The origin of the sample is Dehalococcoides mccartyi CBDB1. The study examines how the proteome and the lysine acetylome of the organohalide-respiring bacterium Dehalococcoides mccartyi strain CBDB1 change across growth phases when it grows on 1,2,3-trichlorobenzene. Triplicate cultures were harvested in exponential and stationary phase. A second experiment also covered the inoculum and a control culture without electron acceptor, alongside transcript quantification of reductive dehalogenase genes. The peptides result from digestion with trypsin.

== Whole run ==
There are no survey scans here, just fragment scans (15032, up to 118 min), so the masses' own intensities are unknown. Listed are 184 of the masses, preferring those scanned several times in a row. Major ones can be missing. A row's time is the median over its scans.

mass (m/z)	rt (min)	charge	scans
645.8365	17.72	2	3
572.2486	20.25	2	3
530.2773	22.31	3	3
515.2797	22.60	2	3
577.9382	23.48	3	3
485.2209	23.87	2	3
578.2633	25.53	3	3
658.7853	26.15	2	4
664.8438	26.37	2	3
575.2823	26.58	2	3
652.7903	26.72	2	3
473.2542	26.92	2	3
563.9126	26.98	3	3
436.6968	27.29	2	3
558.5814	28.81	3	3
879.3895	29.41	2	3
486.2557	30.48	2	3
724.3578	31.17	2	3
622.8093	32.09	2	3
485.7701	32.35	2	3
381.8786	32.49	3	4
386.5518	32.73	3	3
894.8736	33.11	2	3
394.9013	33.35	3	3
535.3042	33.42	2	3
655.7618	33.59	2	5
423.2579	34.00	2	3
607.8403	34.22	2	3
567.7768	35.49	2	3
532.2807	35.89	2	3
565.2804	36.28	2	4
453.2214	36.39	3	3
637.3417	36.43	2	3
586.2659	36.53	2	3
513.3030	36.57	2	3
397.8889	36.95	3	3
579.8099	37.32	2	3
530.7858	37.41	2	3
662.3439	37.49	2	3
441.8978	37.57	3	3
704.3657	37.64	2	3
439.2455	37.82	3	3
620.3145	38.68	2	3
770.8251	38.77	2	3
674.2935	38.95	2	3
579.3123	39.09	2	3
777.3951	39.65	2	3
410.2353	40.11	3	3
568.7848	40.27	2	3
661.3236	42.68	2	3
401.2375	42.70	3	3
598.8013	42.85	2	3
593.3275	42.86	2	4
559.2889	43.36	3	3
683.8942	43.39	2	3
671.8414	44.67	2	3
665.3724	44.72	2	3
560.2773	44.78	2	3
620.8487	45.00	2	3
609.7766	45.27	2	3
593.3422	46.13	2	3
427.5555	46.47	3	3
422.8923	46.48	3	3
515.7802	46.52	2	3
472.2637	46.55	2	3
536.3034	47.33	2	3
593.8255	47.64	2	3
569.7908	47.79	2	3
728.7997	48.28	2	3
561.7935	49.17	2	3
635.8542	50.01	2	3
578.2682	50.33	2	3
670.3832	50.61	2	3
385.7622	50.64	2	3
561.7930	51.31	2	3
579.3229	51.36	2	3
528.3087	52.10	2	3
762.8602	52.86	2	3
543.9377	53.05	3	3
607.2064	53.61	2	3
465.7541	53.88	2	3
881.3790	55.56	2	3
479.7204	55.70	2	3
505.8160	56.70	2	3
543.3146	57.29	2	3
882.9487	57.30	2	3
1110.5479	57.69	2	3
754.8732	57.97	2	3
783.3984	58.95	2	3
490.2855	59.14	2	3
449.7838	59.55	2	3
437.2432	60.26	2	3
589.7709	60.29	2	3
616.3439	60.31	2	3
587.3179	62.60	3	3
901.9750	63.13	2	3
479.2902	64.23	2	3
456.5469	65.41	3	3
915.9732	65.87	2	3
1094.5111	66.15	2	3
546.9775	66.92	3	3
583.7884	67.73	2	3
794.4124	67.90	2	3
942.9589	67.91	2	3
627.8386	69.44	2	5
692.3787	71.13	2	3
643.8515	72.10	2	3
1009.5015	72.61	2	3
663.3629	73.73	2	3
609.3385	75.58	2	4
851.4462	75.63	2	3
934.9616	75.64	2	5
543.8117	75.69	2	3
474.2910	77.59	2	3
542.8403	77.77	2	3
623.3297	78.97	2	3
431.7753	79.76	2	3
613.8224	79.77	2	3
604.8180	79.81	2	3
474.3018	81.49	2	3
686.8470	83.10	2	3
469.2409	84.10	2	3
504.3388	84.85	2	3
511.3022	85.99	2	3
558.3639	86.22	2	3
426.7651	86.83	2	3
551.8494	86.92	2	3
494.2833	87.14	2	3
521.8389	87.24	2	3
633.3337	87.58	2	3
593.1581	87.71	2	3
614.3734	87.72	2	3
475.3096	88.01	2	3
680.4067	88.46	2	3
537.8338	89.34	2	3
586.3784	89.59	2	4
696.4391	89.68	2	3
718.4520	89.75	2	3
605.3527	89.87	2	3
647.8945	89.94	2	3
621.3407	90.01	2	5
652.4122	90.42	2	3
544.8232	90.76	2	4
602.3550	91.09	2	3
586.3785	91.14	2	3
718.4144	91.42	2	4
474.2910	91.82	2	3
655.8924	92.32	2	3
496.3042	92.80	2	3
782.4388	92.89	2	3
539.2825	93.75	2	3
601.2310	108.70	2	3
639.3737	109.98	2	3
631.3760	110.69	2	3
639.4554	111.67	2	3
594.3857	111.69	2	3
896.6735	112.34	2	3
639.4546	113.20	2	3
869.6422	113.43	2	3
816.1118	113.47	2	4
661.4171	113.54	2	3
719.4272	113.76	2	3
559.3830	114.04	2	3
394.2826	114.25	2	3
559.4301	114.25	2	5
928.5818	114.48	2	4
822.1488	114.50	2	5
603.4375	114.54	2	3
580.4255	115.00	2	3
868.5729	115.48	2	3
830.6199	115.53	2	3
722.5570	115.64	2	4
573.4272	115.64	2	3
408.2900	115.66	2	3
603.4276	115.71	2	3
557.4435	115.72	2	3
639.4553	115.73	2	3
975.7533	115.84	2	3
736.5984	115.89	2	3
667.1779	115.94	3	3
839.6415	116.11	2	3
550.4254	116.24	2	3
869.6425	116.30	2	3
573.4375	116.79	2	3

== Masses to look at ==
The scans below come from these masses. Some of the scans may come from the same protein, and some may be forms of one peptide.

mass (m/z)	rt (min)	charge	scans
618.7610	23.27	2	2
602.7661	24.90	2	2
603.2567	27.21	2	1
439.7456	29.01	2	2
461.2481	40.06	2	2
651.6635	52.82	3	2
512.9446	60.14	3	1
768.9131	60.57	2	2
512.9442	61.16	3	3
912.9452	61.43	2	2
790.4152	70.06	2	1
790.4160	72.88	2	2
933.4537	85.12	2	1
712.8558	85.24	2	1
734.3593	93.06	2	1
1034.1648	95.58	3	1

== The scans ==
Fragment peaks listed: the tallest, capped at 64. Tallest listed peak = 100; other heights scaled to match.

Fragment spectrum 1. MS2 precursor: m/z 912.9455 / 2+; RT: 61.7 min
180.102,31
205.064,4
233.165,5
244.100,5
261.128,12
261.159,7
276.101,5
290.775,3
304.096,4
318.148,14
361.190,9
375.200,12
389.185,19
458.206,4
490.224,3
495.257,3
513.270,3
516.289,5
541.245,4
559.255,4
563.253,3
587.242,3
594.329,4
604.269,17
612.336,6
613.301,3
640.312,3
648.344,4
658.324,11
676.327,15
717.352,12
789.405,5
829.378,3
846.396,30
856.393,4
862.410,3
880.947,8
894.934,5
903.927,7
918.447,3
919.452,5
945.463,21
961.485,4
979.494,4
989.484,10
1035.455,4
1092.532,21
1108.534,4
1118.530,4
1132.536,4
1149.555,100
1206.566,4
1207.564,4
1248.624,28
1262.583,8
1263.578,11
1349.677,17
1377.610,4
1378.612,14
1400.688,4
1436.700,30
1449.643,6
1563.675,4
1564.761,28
Fragment assignments: 261.159 is y2 +NK, 375.200 is y3 +N, 490.224 is y4 +D, 604.269 is y5 +N, 717.352 is y6 +I, 846.396 is y7 +E, 945.463 is y8 +V, 1092.532 is y9 +F, 1149.555 is y10 +G, 1248.624 is y11 +V, 1349.677 is y12 +T, 1436.700 is y13 +S, 856.393 is y16++ +M(ox)GA, 261.128 is b2 +LM(ox), 318.148 is b3 +G, 389.185 is b4 +A, 676.327 is b7 +STV, 979.494 is b10 +GFV, 1108.534 is b11 +E, 587.242 is y5-NH3, 829.378 is y7-NH3, 1132.536 is y10-NH3, 458.206 is b5-H2O, 513.270 is b6-CH4SO, 559.255 is b6-H2O, 612.336 is b7-CH4SO, 658.324 is b7-H2O, 862.410 is b9-H2O, 961.485 is b10-H2O, 361.190 is a4, 880.947 is parent-CH4SO++, 205.064 is int(M(ox)G), 276.101 is int(M(ox)GA)
Peptide: LM(ox)GASTVGFVEINDNNK (99%)
From: Reductive dehalogenase (rdhA, A0A916KLH3)

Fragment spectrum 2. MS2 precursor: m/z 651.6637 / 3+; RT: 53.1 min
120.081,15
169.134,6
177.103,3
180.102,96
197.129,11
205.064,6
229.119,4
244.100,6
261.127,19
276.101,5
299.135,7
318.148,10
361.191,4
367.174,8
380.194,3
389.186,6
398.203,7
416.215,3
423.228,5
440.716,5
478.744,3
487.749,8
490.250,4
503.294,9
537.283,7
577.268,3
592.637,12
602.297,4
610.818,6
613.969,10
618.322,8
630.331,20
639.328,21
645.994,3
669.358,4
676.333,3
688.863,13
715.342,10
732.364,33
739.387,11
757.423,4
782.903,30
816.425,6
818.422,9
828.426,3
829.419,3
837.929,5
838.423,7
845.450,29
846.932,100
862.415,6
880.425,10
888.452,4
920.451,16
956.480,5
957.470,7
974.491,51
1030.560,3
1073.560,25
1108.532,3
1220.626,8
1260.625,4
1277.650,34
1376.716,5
Relative to scan 1, the neutral mass is about 128.09 Da heavier. Shared peaks include that scan's b2, b3, b4, b7 and b11. Shifted by that mass: scan 1's y3 to 503.294 (y4 here), y4 to 618.322 (y5 here), y5 to 732.364 (y6 here), y6 to 845.450 (y7 here), y7 to 974.491 (y8 here).
Fragment assignments: 503.294 is y4, 618.322 is y5 +D, 732.364 is y6 +N, 845.450 is y7 +I, 423.228 is y7++, 974.491 is y8 +E, 487.749 is y8++, 1073.560 is y9 +V, 537.283 is y9++, 1220.626 is y10 +F, 610.818 is y10++, 1277.650 is y11 +G, 639.328 is y11++, 1376.716 is y12 +V, 688.863 is y12++, 739.387 is y13++ +T, 782.903 is y14++ +S, 818.422 is y15++ +A, 846.932 is y16++ +G, 920.451 is y17++ +M(ox), 613.969 is y17+++, 261.127 is b2 +LM(ox), 318.148 is b3 +G, 389.186 is b4 +A, 577.268 is b6 +ST, 676.333 is b7 +V, 880.425 is b9 +GF, 1108.532 is b11 +VE, 828.426 is y7-NH3, 956.480 is y8-H2O, 957.470 is y8-NH3, 478.744 is y8-H2O++, 1260.625 is y11-NH3, 837.929 is y16-H2O++, 838.423 is y16-NH3++, 888.452 is y17-CH4SO++, 197.129 is b2-CH4SO, 669.358 is b8-CH4SO, 715.342 is b8-H2O, 816.425 is b9-CH4SO, 862.415 is b9-H2O, 361.191 is a4, 630.331 is parent-CH4SO+++, 645.994 is parent-NH3+++, 205.064 is int(M(ox)G), 229.119 is int(VE), 276.101 is int(M(ox)GA), 120.081 is imm F
Peptide: LM(ox)GASTVGFVEINDNNKK (99%)
From: Reductive dehalogenase (rdhA, A0A916KLH3)

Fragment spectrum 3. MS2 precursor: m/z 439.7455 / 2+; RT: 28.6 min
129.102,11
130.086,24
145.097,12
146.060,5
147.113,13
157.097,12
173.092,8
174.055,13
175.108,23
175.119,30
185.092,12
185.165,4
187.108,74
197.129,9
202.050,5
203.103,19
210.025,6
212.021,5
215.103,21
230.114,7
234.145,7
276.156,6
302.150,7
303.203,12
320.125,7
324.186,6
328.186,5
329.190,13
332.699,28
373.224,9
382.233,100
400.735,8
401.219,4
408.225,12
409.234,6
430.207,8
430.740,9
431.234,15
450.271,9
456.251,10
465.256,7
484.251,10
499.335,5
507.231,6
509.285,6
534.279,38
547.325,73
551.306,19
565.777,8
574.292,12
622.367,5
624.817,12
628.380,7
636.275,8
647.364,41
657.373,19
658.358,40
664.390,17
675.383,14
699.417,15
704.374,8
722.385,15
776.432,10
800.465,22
Fragment assignments: 175.119 is y1 +R, 551.306 is y4 +GYR, 276.156 is y4++, 664.390 is y5 +L, 332.699 is y5++, 382.233 is y6++ +V, 215.103 is b2 +DV, 328.186 is b3 +L, 704.374 is b6 +GYR, 534.279 is y4-NH3, 647.364 is y5-NH3, 324.186 is y5-NH3++, 187.108 is a2, 430.740 is parent-H2O++, 431.234 is parent-NH3++
Peptide: DVLGYRR (45%)
From: Reductive dehalogenase (rdhA, A0A916KLH3), if the peptide is right

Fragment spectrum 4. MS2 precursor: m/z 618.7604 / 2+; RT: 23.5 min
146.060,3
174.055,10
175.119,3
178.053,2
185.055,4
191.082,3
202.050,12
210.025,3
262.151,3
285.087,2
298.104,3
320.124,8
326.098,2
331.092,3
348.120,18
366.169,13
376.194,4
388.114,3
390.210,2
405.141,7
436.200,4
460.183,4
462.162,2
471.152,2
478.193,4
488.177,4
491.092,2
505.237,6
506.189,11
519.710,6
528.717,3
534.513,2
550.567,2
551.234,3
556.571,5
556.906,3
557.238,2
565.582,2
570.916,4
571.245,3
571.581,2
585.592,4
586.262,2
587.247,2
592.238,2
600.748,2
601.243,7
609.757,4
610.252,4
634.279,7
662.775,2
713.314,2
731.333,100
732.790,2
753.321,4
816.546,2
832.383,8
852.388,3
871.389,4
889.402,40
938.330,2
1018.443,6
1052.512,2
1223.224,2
Fragment assignments: 175.119 is y1 +R, 262.151 is y2 +S, 376.194 is y3 +N, 505.237 is y4 +E, 634.279 is y5 +E, 731.333 is y6 +P, 366.169 is y6++, 832.383 is y7 +T, 889.402 is y8 +G, 1018.443 is y9 +E, 348.120 is b2 +W(diox)E, 405.141 is b3 +G, 506.189 is b4 +T, 871.389 is y8-H2O, 436.200 is y8-H2O++, 488.177 is b4-H2O, 191.082 is a1, 320.124 is a2, 478.193 is a4, 609.757 is parent-H2O++, 610.252 is parent-NH3++
Peptide: W(diox)EGTPEENSR (90%)
From: Reductive dehalogenase (rdhA, A0A916KLH3)

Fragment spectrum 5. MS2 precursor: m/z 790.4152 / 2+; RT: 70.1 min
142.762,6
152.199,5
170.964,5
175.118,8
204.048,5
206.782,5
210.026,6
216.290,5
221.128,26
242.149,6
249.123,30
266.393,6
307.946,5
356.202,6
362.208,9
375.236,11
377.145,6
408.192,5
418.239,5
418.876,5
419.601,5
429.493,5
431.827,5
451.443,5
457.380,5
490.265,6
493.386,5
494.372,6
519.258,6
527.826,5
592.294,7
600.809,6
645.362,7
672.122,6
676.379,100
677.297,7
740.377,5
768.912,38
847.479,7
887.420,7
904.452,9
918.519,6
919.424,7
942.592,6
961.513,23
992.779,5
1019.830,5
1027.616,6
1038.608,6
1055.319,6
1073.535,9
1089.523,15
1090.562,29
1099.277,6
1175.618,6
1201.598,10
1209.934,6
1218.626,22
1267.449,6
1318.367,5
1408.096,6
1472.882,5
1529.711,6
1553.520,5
Fragment assignments: 175.118 is y1 +R, 375.236 is y3 +SL, 676.379 is y6 +PGF, 847.479 is y7 +K(carb), 961.513 is y8 +N, 1090.562 is y9 +E, 1218.626 is y10 +Q, 249.123 is b2 +TF, 362.208 is b3 +I, 490.265 is b4 +Q, 904.452 is b7 +ENK(carb), 1073.535 is y9-NH3, 1201.598 is y10-NH3, 600.809 is y10-H2O++, 887.420 is b7-NH3, 221.128 is a2, 242.149 is int(IQ)
Peptide: TFIQENK(carb)PGFSLR (90%)
From: Reductive dehalogenase (rdhA, A0A916KLH3)

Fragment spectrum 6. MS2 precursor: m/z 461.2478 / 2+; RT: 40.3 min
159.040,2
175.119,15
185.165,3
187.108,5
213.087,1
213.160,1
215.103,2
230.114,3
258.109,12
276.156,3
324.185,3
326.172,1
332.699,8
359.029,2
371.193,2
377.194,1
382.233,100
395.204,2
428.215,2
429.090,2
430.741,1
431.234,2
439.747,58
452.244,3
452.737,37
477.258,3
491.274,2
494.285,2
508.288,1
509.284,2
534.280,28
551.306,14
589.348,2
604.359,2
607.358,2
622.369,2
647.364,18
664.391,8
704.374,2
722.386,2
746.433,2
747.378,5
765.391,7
Fragment assignments: 175.119 is y1 +R, 494.285 is y3 +YR, 551.306 is y4 +G, 276.156 is y4++, 664.391 is y5 +L, 332.699 is y5++, 382.233 is y6++ +V, 159.040 is b1 +(carb)-D, 258.109 is b2 +V, 371.193 is b3 +L, 428.215 is b4 +G, 747.378 is b6 +YR, 477.258 is y3-NH3, 534.280 is y4-NH3, 647.364 is y5-NH3, 324.185 is y5-NH3++, 746.433 is y6-NH3, 230.114 is a2, 452.244 is parent-H2O++, 452.737 is parent-NH3++, 185.165 is int(VL-CO), 213.160 is int(VL), 377.194 is int(GYR)
Peptide: (carb)-DVLGYRR (85%)
From: Reductive dehalogenase (rdhA, A0A916KLH3)

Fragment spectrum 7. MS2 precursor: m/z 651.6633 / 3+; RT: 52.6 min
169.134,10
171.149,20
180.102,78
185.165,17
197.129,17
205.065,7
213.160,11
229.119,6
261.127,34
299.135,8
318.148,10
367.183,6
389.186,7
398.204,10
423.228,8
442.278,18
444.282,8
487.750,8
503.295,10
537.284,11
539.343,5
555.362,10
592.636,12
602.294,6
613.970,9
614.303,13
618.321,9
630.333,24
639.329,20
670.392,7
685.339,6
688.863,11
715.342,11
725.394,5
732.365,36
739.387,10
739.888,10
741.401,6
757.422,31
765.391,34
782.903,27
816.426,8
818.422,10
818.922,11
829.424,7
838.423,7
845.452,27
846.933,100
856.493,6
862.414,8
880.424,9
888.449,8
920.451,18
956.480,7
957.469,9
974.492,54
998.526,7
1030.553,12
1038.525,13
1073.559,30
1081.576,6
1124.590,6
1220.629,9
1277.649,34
Same precursor as scan 2. Recurring here: scan 2's y11++, y12++, y13++, y14++, y15++, y16++, y17++ and y17+++.
Fragment assignments: 503.295 is y4, 618.321 is y5 +D, 732.365 is y6 +N, 845.452 is y7 +I, 423.228 is y7++, 974.492 is y8 +E, 487.750 is y8++, 1073.559 is y9 +V, 537.284 is y9++, 1220.629 is y10 +F, 1277.649 is y11 +G, 639.329 is y11++, 688.863 is y12++ +V, 739.387 is y13++ +T, 782.903 is y14++ +S, 818.422 is y15++ +A, 846.933 is y16++ +G, 920.451 is y17++ +M(ox), 613.970 is y17+++, 261.127 is b2 +LM(ox), 318.148 is b3 +G, 389.186 is b4 +A, 880.424 is b9, 956.480 is y8-H2O, 957.469 is y8-NH3, 838.423 is y16-NH3++, 888.449 is y17-CH4SO++, 197.129 is b2-CH4SO, 715.342 is b8-H2O, 816.426 is b9-CH4SO, 862.414 is b9-H2O, 630.333 is parent-CH4SO+++, 205.065 is int(M(ox)G), 229.119 is int(VE), 614.303 is y17+++ isotope, 739.888 is y13++ isotope, 818.922 is y15++ isotope
Peptide: LM(ox)GASTVGFVEINDNNKK (99%)
From: Reductive dehalogenase (rdhA, A0A916KLH3)

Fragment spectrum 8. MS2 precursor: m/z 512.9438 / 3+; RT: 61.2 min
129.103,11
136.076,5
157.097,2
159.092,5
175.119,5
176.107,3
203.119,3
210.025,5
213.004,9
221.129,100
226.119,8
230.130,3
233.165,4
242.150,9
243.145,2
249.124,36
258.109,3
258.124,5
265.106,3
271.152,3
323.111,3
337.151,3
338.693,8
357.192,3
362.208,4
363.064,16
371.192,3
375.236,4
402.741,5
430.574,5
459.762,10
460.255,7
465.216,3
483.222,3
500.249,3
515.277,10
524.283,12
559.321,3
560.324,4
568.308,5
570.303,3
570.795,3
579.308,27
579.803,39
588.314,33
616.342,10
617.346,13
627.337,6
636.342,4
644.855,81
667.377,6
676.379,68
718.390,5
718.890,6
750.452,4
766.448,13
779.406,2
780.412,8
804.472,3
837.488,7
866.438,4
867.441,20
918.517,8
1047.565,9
Against scan 5, the neutral mass is about 43.01 Da lighter. The peaks in common include that scan's b2, b3, y1, y3 and y6. Shifted by that mass: that scan's y7 to 804.472, y8 to 918.517, y9 to 1047.565.
Fragment assignments: 175.119 is y1 +R, 375.236 is y3 +SL, 676.379 is y6 +PGF, 338.693 is y6++, 804.472 is y7 +K, 402.741 is y7++, 918.517 is y8 +N, 459.762 is y8++, 1047.565 is y9 +E, 524.283 is y9++, 588.314 is y10++ +Q, 644.855 is y11++ +I, 718.390 is y12++ +F, 249.124 is b2 +TF, 362.208 is b3 +I, 515.277 is y9-H2O++, 579.308 is y10-H2O++, 579.803 is y10-NH3++, 636.342 is y11-NH3++, 221.129 is a2, 242.150 is int(IQ), 243.145 is int(NK), 258.109 is int(QE), 371.192 is int(IQE), 500.249 is int(QENK), 718.890 is y12++ isotope
Peptide: TFIQENKPGFSLR (99%)
From: Reductive dehalogenase (rdhA, A0A916KLH3)

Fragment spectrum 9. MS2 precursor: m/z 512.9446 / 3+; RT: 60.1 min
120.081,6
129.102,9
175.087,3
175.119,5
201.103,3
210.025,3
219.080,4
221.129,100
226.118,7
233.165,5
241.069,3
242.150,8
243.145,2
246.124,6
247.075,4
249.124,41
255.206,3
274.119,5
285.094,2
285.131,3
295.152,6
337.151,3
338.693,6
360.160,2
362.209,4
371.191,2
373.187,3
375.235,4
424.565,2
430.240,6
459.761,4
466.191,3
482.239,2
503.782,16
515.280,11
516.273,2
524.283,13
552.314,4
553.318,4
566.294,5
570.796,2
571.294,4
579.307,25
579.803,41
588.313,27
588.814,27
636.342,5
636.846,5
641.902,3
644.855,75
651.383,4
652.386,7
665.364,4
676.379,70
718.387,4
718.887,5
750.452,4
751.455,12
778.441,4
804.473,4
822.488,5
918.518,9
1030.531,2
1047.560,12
Same precursor as scan 8. The peaks in common include scan 8's y7, y8, y8++, y9, y9++, y10++, y11++ and y12++.
Fragment assignments: 175.119 is y1 +R, 375.235 is y3 +SL, 676.379 is y6 +PGF, 338.693 is y6++, 804.473 is y7 +K, 918.518 is y8 +N, 459.761 is y8++, 1047.560 is y9 +E, 524.283 is y9++, 588.313 is y10++ +Q, 644.855 is y11++ +I, 430.240 is y11+++, 718.387 is y12++ +F, 249.124 is b2 +TF, 362.209 is b3 +I, 1030.531 is y9-NH3, 515.280 is y9-H2O++, 579.307 is y10-H2O++, 579.803 is y10-NH3++, 636.342 is y11-NH3++, 221.129 is a2, 242.150 is int(IQ), 243.145 is int(NK), 371.191 is int(IQE), 120.081 is imm F, 588.814 is y10++ isotope, 636.846 is y11-NH3++ isotope, 718.887 is y12++ isotope
Peptide: TFIQENKPGFSLR (99%)
From: Reductive dehalogenase (rdhA, A0A916KLH3)

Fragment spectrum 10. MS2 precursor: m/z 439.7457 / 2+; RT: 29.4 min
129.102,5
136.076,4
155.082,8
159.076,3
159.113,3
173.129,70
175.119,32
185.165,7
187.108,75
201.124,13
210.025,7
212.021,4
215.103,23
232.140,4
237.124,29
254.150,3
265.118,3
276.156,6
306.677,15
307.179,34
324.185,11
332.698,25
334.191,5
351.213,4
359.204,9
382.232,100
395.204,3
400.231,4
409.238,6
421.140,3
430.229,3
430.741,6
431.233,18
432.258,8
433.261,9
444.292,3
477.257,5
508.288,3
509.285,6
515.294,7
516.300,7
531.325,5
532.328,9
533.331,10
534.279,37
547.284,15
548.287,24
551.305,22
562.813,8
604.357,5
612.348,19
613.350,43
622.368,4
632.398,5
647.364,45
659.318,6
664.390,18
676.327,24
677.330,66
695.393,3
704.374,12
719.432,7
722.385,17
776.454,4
Compared with scan 6, this peptide measures about 43.00 Da lighter. The peaks in common include scan 6's y1, y4, y4++, y5, y5++ and y6++. Moved by the same mass: that scan's b2 to 215.103, b6 to 704.374.
Fragment assignments: 175.119 is y1 +R, 551.305 is y4 +GYR, 276.156 is y4++, 664.390 is y5 +L, 332.698 is y5++, 382.232 is y6++ +V, 215.103 is b2 +DV, 704.374 is b6, 477.257 is y3-NH3, 534.279 is y4-NH3, 647.364 is y5-NH3, 324.185 is y5-NH3++, 187.108 is a2, 430.741 is parent-H2O++, 431.233 is parent-NH3++, 136.076 is imm Y
Peptide: DVLGYRR (55%)
From: Reductive dehalogenase (rdhA, A0A916KLH3), if the peptide is right

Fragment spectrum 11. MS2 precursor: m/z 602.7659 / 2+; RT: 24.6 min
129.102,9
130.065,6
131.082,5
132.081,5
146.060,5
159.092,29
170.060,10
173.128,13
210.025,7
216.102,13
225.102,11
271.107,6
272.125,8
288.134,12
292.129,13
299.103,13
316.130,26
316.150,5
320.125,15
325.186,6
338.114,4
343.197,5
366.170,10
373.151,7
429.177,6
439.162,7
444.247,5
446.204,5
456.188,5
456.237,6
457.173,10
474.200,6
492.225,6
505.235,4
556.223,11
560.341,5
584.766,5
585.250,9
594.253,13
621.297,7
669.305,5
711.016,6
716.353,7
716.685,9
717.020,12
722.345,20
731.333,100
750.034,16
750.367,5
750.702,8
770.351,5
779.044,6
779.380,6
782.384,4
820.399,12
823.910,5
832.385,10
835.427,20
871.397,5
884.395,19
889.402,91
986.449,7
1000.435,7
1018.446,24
Against scan 4, the neutral mass is about 31.99 Da lighter. Recurring here: that scan's y4, y6, y6++, y7, y8 and y9. Moved by the same mass: scan 4's b2 to 316.130, b3 to 373.151, b4 to 474.200.
Fragment assignments: 505.235 is y4, 731.333 is y6 +PE, 366.170 is y6++, 832.385 is y7 +T, 889.402 is y8 +G, 1018.446 is y9 +E, 316.130 is b2 +WE, 373.151 is b3 +G, 474.200 is b4 +T, 871.397 is y8-H2O, 1000.435 is y9-H2O, 456.188 is b4-H2O, 288.134 is a2, 446.204 is a4, 594.253 is parent-NH3++, 159.092 is imm W
Peptide: WEGTPEENSR (99%)
From: Reductive dehalogenase (rdhA, A0A916KLH3)
Probable co-eluting peptide: VDGVITQSGSSR, 2+, precursor 603.31. Ions: 272.125 is b3, 621.297 is y6, 722.345 is y7, 835.427 is y8

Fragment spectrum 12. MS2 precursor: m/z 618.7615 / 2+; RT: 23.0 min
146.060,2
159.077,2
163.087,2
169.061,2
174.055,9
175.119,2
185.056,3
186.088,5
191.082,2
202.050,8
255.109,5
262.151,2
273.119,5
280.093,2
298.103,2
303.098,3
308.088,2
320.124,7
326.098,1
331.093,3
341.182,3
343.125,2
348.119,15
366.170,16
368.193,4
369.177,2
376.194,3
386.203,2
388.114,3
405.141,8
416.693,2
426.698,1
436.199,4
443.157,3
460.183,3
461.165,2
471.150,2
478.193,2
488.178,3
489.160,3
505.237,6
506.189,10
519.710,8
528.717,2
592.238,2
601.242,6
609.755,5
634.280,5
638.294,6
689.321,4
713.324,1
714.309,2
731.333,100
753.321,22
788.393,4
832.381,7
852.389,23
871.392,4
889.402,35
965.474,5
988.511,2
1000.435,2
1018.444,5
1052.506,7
Same precursor as scan 4. The peaks in common include scan 4's y3, y4, y5, y6, y6++, y7, y8 and y9.
Fragment assignments: 175.119 is y1 +R, 262.151 is y2 +S, 376.194 is y3 +N, 505.237 is y4 +E, 634.280 is y5 +E, 731.333 is y6 +P, 366.170 is y6++, 832.381 is y7 +T, 416.693 is y7++, 889.402 is y8 +G, 1018.444 is y9 +E, 348.119 is b2 +W(diox)E, 405.141 is b3 +G, 506.189 is b4 +T, 713.324 is y6-H2O, 714.309 is y6-NH3, 871.392 is y8-H2O, 436.199 is y8-H2O++, 1000.435 is y9-H2O, 488.178 is b4-H2O, 191.082 is a1, 320.124 is a2, 478.193 is a4, 609.755 is parent-H2O++, 159.077 is int(GT)
Peptide: W(diox)EGTPEENSR (90%)
From: Reductive dehalogenase (rdhA, A0A916KLH3)

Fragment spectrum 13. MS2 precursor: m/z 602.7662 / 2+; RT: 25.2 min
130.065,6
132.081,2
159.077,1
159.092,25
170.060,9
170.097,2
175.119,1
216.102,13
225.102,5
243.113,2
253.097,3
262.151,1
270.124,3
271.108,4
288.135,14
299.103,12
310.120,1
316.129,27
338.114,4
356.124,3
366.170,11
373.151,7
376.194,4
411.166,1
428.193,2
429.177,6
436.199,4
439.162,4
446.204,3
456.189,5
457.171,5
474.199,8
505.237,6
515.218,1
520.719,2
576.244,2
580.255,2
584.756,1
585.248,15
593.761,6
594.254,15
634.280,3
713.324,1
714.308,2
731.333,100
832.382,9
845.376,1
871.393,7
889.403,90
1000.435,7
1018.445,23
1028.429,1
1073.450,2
Same precursor as scan 11. Recurring here: scan 11's b3, b4, y4, y6, y6++, y7, y8 and y9.
Fragment assignments: 175.119 is y1 +R, 262.151 is y2 +S, 376.194 is y3 +N, 505.237 is y4 +E, 634.280 is y5 +E, 731.333 is y6 +P, 366.170 is y6++, 832.382 is y7 +T, 889.403 is y8 +G, 1018.445 is y9 +E, 316.129 is b2 +WE, 373.151 is b3 +G, 474.199 is b4 +T, 713.324 is y6-H2O, 714.308 is y6-NH3, 871.393 is y8-H2O, 436.199 is y8-H2O++, 1000.435 is y9-H2O, 456.189 is b4-H2O, 288.135 is a2, 446.204 is a4, 593.761 is parent-H2O++, 594.254 is parent-NH3++, 159.077 is int(GT), 159.092 is imm W
Peptide: WEGTPEENSR (99%)
From: Reductive dehalogenase (rdhA, A0A916KLH3)

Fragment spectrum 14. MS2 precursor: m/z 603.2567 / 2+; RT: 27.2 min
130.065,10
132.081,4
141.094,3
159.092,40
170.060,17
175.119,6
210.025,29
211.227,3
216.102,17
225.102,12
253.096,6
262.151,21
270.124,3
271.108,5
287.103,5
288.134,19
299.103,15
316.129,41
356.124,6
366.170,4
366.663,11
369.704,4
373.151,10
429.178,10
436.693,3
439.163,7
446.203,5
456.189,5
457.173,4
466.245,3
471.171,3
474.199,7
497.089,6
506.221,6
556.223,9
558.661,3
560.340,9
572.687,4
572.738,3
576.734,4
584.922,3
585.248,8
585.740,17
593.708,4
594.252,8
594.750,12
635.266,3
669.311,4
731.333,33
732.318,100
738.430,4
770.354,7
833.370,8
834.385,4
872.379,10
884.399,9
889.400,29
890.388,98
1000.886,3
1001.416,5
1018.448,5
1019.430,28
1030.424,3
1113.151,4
Against scan 13, the neutral mass is about 0.98 Da heavier. The peaks in common include that scan's b2, b3, b4, y1 and y2. Shifted by that mass, divided by the ion's charge: that scan's y4 to 506.221, y5 to 635.266, y6 to 732.318, y6++ to 366.663, y7 to 833.370.
Fragment assignments: 175.119 is y1 +R, 262.151 is y2 +S, 506.221 is y4 +EN(deam), 635.266 is y5 +E, 732.318 is y6 +P, 366.663 is y6++, 833.370 is y7 +T, 890.388 is y8 +G, 1019.430 is y9 +E, 316.129 is b2 +WE, 373.151 is b3 +G, 474.199 is b4 +T, 872.379 is y8-H2O, 436.693 is y8-H2O++, 1001.416 is y9-H2O, 456.189 is b4-H2O, 288.134 is a2, 446.203 is a4, 594.252 is parent-H2O++, 594.750 is parent-NH3++, 471.171 is int(PEEN(deam)), 159.092 is imm W
Peptide: WEGTPEEN(deam)SR (98%)
From: Reductive dehalogenase (rdhA, A0A916KLH3)

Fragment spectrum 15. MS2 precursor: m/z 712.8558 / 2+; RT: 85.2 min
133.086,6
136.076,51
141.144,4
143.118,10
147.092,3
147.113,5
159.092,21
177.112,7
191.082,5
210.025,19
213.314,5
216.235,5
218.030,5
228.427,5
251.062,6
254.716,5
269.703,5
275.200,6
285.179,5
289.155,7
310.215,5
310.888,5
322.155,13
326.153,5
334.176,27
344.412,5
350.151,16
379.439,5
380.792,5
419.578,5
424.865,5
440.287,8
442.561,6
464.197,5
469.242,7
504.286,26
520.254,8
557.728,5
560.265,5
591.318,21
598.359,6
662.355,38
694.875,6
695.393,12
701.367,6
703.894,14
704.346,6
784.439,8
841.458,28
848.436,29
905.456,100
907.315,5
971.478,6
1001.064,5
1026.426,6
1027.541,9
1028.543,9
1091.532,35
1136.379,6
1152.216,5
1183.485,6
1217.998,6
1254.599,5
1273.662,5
Fragment assignments: 147.113 is y1 +K, 504.286 is y4 +PM(ox)I, 591.318 is y5 +S, 662.355 is y6 +A, 848.436 is y7 +W, 905.456 is y8 +G, 1091.532 is y9 +W, 1254.599 is y10 +Y, 334.176 is b3 +GIY, 520.254 is b4 +W, 440.287 is y4-CH4SO, 598.359 is y6-CH4SO, 784.439 is y7-CH4SO, 841.458 is y8-CH4SO, 1027.541 is y9-CH4SO, 143.118 is a2, 704.346 is parent-NH3++, 322.155 is int(YW-CO), 350.151 is int(YW), 136.076 is imm Y, 159.092 is imm W, 1028.543 is y9-CH4SO isotope
Peptide: GIYWGWASPM(ox)IK (99%)
From: Reductive dehalogenase (rdhA, A0A916KLH3)

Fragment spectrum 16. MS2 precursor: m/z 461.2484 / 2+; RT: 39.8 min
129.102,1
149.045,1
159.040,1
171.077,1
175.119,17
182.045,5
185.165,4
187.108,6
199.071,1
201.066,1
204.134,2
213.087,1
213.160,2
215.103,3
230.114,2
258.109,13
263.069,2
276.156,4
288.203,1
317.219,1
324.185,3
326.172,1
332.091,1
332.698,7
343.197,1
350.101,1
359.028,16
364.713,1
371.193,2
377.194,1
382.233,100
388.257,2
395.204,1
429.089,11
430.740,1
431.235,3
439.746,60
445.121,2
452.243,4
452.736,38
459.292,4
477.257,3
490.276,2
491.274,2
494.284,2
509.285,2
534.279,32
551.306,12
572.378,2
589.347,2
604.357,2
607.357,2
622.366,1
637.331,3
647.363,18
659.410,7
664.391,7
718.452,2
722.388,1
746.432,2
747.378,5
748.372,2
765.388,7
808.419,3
The same precursor as scan 6. Recurring here: that scan's b6, y1, y3, y4, y4++, y5, y5++ and y6++.
Fragment assignments: 175.119 is y1 +R, 494.284 is y3 +YR, 551.306 is y4 +G, 276.156 is y4++, 664.391 is y5 +L, 332.698 is y5++, 382.233 is y6++ +V, 159.040 is b1 +(carb)-D, 258.109 is b2 +V, 371.193 is b3 +L, 747.378 is b6 +GYR, 477.257 is y3-NH3, 534.279 is y4-NH3, 647.363 is y5-NH3, 324.185 is y5-NH3++, 746.432 is y6-NH3, 230.114 is a2, 343.197 is a3, 452.243 is parent-H2O++, 452.736 is parent-NH3++, 185.165 is int(VL-CO), 213.160 is int(VL), 377.194 is int(GYR), 490.276 is int(LGYR)
Peptide: (carb)-DVLGYRR (85%)
From: Reductive dehalogenase (rdhA, A0A916KLH3)

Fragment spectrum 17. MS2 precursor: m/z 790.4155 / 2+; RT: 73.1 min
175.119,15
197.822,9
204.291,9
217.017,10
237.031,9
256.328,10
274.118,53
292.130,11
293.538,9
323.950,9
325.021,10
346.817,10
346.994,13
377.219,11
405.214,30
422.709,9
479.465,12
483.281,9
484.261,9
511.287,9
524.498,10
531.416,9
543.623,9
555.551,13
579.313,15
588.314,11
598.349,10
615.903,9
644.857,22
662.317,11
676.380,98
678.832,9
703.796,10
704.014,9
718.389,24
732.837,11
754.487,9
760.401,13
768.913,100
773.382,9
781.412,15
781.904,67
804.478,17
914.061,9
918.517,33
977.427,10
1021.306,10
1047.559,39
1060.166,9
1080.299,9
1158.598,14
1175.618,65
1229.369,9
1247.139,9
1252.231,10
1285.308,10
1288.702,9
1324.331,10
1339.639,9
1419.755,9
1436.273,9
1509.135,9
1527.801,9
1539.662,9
Compared with scan 9, the neutral mass is about 43.00 Da heavier. Shared peaks include scan 9's y1, y6, y7, y8, y9, y10++, y11++ and y12++. Moved by the same mass: scan 9's b2 to 292.130, b3 to 405.214.
Fragment assignments: 175.119 is y1 +R, 676.380 is y6, 804.478 is y7 +K, 918.517 is y8 +N, 1047.559 is y9 +E, 1175.618 is y10 +Q, 588.314 is y10++, 1288.702 is y11 +I, 644.857 is y11++, 718.389 is y12++ +F, 292.130 is b2 +(carb)-TF, 405.214 is b3 +I, 662.317 is b5 +QE, 1158.598 is y10-NH3, 579.313 is y10-H2O++, 274.118 is b2-H2O, 377.219 is a3, 781.412 is parent-H2O++, 781.904 is parent-NH3++
Peptide: (carb)-TFIQENKPGFSLR (90%)
From: Reductive dehalogenase (rdhA, A0A916KLH3)

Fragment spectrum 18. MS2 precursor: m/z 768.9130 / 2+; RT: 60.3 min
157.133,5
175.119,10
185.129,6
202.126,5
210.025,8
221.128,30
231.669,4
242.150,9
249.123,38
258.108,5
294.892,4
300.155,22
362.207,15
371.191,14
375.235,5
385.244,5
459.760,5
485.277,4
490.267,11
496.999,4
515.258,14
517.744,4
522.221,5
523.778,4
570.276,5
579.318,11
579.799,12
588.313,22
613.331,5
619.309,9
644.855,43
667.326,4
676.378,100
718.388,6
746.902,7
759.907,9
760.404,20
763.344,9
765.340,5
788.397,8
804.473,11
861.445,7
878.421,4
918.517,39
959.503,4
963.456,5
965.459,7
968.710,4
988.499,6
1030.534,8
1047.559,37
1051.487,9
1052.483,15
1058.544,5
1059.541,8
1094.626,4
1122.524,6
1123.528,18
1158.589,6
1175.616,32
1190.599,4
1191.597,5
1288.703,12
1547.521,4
The same neutral mass as scan 9, in a different charge state and at about the same time. Recurring here: scan 9's y6, y7, y8, y8++, y9, y10++, y11++ and y12++.
Fragment assignments: 175.119 is y1 +R, 375.235 is y3 +SL, 676.378 is y6 +PGF, 804.473 is y7 +K, 918.517 is y8 +N, 459.760 is y8++, 1047.559 is y9 +E, 1175.616 is y10 +Q, 588.313 is y10++, 1288.703 is y11 +I, 644.855 is y11++, 718.388 is y12++ +F, 249.123 is b2 +TF, 362.207 is b3 +I, 490.267 is b4 +Q, 619.309 is b5 +E, 861.445 is b7 +NK, 1030.534 is y9-NH3, 1158.589 is y10-NH3, 579.799 is y10-NH3++, 221.128 is a2, 759.907 is parent-H2O++, 760.404 is parent-NH3++, 242.150 is int(IQ), 258.108 is int(QE), 371.191 is int(IQE)
Peptide: TFIQENKPGFSLR (99%)
From: Reductive dehalogenase (rdhA, A0A916KLH3)
Probable co-eluting peptide: AIDIASSITM(ox)PQDR, 2+, precursor 767.38. Ions: 185.129 is b2, 300.155 is b3, 515.258 is y4, 763.344 is y6, 963.456 is y8

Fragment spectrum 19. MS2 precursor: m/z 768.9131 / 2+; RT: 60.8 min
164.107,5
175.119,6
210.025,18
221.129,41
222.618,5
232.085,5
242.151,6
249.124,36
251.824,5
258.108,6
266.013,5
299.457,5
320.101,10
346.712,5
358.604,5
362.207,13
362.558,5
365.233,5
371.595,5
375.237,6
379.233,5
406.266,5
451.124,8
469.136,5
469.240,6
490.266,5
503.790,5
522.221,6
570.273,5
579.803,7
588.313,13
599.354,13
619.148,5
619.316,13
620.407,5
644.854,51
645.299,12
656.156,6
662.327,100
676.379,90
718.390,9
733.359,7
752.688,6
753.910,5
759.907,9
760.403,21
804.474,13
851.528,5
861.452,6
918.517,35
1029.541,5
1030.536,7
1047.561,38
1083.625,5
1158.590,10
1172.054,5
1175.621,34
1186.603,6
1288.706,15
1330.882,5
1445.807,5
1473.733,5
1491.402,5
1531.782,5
The same precursor as scan 18. The peaks in common include scan 18's y7, y8, y9, y10, y10++, y11, y11++ and y12++.
Fragment assignments: 175.119 is y1 +R, 375.237 is y3 +SL, 676.379 is y6 +PGF, 804.474 is y7 +K, 918.517 is y8 +N, 1047.561 is y9 +E, 1175.621 is y10 +Q, 588.313 is y10++, 1288.706 is y11 +I, 644.854 is y11++, 718.390 is y12++ +F, 249.124 is b2 +TF, 362.207 is b3 +I, 490.266 is b4 +Q, 619.316 is b5 +E, 733.359 is b6 +N, 861.452 is b7 +K, 1029.541 is y9-H2O, 1030.536 is y9-NH3, 1158.590 is y10-NH3, 579.803 is y10-NH3++, 221.129 is a2, 759.907 is parent-H2O++, 760.403 is parent-NH3++, 242.151 is int(IQ), 258.108 is int(QE), 469.240 is int(ENKP)
Peptide: TFIQENKPGFSLR (99%)
From: Reductive dehalogenase (rdhA, A0A916KLH3)

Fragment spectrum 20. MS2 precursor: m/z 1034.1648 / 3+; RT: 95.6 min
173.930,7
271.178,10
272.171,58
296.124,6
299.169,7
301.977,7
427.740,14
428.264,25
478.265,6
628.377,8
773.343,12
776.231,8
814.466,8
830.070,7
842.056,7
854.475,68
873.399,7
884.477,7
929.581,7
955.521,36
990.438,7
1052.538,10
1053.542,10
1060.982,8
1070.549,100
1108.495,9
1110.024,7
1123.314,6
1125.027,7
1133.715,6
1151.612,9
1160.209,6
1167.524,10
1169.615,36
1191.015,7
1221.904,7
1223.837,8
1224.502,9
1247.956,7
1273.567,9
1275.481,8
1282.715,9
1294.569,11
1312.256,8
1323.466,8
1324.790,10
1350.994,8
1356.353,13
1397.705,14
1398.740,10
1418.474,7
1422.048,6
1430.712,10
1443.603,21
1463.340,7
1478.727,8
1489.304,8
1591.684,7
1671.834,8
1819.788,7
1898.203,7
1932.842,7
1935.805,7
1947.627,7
Fragment assignments: 272.171 is y2 +PR, 428.264 is y4 +GV, 271.178 is y5++ +I, 628.377 is y6 +S, 854.475 is y8 +PE, 427.740 is y8++, 955.521 is y9 +T, 478.265 is y9++, 1070.549 is y10 +D, 1169.615 is y11 +V, 1282.715 is y12 +L, 299.169 is b4, 773.343 is b10, 1108.495 is b13 +SFT, 1443.603 is b16 +GYD, 1052.538 is y10-H2O, 1151.612 is y11-H2O, 1053.542 is y10-H2O isotope
Peptide: AGGIGSGSGESFTGYDFLDLVDTPESIGVPR (90%)
From: Reductive dehalogenase (rdhA, A0A916KLH3)

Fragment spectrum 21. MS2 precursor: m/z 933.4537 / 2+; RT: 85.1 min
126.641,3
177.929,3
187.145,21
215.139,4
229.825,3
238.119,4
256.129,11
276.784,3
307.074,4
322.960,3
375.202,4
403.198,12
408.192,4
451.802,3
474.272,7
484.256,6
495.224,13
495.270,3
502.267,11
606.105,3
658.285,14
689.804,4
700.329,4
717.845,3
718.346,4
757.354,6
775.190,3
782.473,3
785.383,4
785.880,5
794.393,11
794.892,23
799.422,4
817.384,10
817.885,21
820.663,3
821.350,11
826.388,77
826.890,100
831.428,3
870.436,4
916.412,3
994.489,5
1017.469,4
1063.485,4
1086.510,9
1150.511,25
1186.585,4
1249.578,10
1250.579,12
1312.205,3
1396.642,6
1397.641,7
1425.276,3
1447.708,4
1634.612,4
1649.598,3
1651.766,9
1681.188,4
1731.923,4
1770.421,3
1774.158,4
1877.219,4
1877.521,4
Fragment assignments: 408.192 is y3 +NM(ox)K, 495.224 is y4 +S, 658.285 is y5 +Y, 821.350 is y6 +Y, 1063.485 is y8 +EL, 1150.511 is y9 +S, 1249.578 is y10 +V, 1396.642 is y11 +F, 1651.766 is y14 +PGT, 826.388 is y14++, 215.139 is b2 +TL, 757.354 is y6-CH4SO, 870.436 is y7-CH4SO, 1086.510 is y9-CH4SO, 794.393 is y14-CH4SO++, 817.384 is y14-H2O++, 187.145 is a2, 238.119 is int(PGT-H2O), 256.129 is int(PGT), 403.198 is int(PGTF), 502.267 is int(PGTFV), 826.890 is y14++ isotope, 1250.579 is y10 isotope, 1397.641 is y11 isotope
Peptide: TLPGTFVSELYYSNM(ox)K (99%)
From: Reductive dehalogenase (rdhA, A0A916KLH3)

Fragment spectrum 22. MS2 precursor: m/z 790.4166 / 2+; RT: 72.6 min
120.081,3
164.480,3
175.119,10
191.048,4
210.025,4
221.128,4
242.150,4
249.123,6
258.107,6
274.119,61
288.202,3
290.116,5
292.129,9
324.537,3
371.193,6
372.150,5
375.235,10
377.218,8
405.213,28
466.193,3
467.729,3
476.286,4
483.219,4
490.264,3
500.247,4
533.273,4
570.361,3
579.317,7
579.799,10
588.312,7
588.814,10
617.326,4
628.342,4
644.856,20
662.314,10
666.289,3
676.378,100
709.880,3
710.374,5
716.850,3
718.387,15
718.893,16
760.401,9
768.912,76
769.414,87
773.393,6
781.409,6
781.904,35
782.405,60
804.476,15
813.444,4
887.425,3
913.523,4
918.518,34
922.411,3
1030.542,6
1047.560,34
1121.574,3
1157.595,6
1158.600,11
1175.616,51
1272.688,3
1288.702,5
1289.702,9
Same precursor as scan 17. Shared peaks include that scan's y7, y8, y9, y10, y10++, y11, y11++ and y12++.
Fragment assignments: 175.119 is y1 +R, 288.202 is y2 +L, 375.235 is y3 +S, 676.378 is y6 +PGF, 804.476 is y7 +K, 918.518 is y8 +N, 1047.560 is y9 +E, 1175.616 is y10 +Q, 588.312 is y10++, 1288.702 is y11 +I, 644.856 is y11++, 718.387 is y12++ +F, 292.129 is b2 +(carb)-TF, 405.213 is b3 +I, 533.273 is b4 +Q, 662.314 is b5 +E, 1030.542 is y9-NH3, 1158.600 is y10-NH3, 579.799 is y10-NH3++, 709.880 is y12-NH3++, 274.119 is b2-H2O, 887.425 is b7-NH3, 377.218 is a3, 781.409 is parent-H2O++, 781.904 is parent-NH3++, 242.150 is int(IQ), 258.107 is int(QE), 371.193 is int(IQE), 372.150 is int(QEN), 500.247 is int(QENK), 120.081 is imm F, 588.814 is y10++ isotope, 718.893 is y12++ isotope, 782.405 is parent-NH3++ isotope
Peptide: (carb)-TFIQENKPGFSLR (90%)
From: Reductive dehalogenase (rdhA, A0A916KLH3)

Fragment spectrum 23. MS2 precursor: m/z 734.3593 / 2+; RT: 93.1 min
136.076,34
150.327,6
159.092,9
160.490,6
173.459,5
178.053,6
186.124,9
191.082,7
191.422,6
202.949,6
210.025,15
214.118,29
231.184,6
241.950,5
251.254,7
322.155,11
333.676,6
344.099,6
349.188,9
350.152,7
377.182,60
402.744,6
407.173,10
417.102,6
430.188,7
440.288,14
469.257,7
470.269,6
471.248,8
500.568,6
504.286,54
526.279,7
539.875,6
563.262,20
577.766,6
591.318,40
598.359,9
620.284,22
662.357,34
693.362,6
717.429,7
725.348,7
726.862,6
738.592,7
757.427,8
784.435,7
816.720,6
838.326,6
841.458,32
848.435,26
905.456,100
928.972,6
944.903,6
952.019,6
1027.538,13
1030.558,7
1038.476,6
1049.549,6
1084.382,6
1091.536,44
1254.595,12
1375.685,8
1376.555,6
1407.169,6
Against scan 15, this peptide measures about 43.01 Da heavier. Recurring here: scan 15's y4, y5, y6, y7, y8, y9 and y10. Shifted by that mass: scan 15's b3 to 377.182, b4 to 563.262.
Fragment assignments: 504.286 is y4, 591.318 is y5 +S, 662.357 is y6 +A, 848.435 is y7 +W, 905.456 is y8 +G, 1091.536 is y9 +W, 1254.595 is y10 +Y, 214.118 is b2 +(carb)-GI, 377.182 is b3 +Y, 563.262 is b4 +W, 620.284 is b5 +G, 440.288 is y4-CH4SO, 598.359 is y6-CH4SO, 784.435 is y7-CH4SO, 841.458 is y8-CH4SO, 1027.538 is y9-CH4SO, 186.124 is a2, 349.188 is a3, 725.348 is parent-H2O++, 322.155 is int(YW-CO), 350.152 is int(YW), 407.173 is int(YWG), 430.188 is int(WGW), 136.076 is imm Y, 159.092 is imm W
Peptide: (carb)-GIYWGWASPM(ox)IK (90%)
From: Reductive dehalogenase (rdhA, A0A916KLH3)

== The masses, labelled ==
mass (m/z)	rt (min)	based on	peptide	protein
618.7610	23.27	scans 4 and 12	W(diox)EGTPEENSR	rdhA
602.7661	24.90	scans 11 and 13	WEGTPEENSR	rdhA
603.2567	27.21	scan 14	WEGTPEEN(deam)SR	rdhA
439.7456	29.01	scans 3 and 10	DVLGYRR (uncertain)	rdhA, if the peptide is right
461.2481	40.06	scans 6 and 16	(carb)-DVLGYRR	rdhA
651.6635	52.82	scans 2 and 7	LM(ox)GASTVGFVEINDNNKK	rdhA
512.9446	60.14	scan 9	TFIQENKPGFSLR	rdhA
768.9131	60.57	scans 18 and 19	TFIQENKPGFSLR	rdhA
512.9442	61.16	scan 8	TFIQENKPGFSLR	rdhA
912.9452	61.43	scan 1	LM(ox)GASTVGFVEINDNNK	rdhA
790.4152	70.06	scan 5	TFIQENK(carb)PGFSLR	rdhA
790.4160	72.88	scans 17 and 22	(carb)-TFIQENKPGFSLR	rdhA
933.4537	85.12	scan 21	TLPGTFVSELYYSNM(ox)K	rdhA
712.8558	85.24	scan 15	GIYWGWASPM(ox)IK	rdhA
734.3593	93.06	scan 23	(carb)-GIYWGWASPM(ox)IK	rdhA
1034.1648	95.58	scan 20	AGGIGSGSGESFTGYDFLDLVDTPESIGVPR	rdhA

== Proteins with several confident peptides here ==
- Scans 1, 2, 4, 5, 6, 7, 8, 9, 11, 12, 13, 14, 15, 16, 17, 18, 19, 20, 21, 22 and 23: 8 peptides of Reductive dehalogenase (rdhA, A0A916KLH3). These scans cover residues 95-123, 126-185 and 193-210 of its 496 residues. Scans 3 and 10 may belong here too.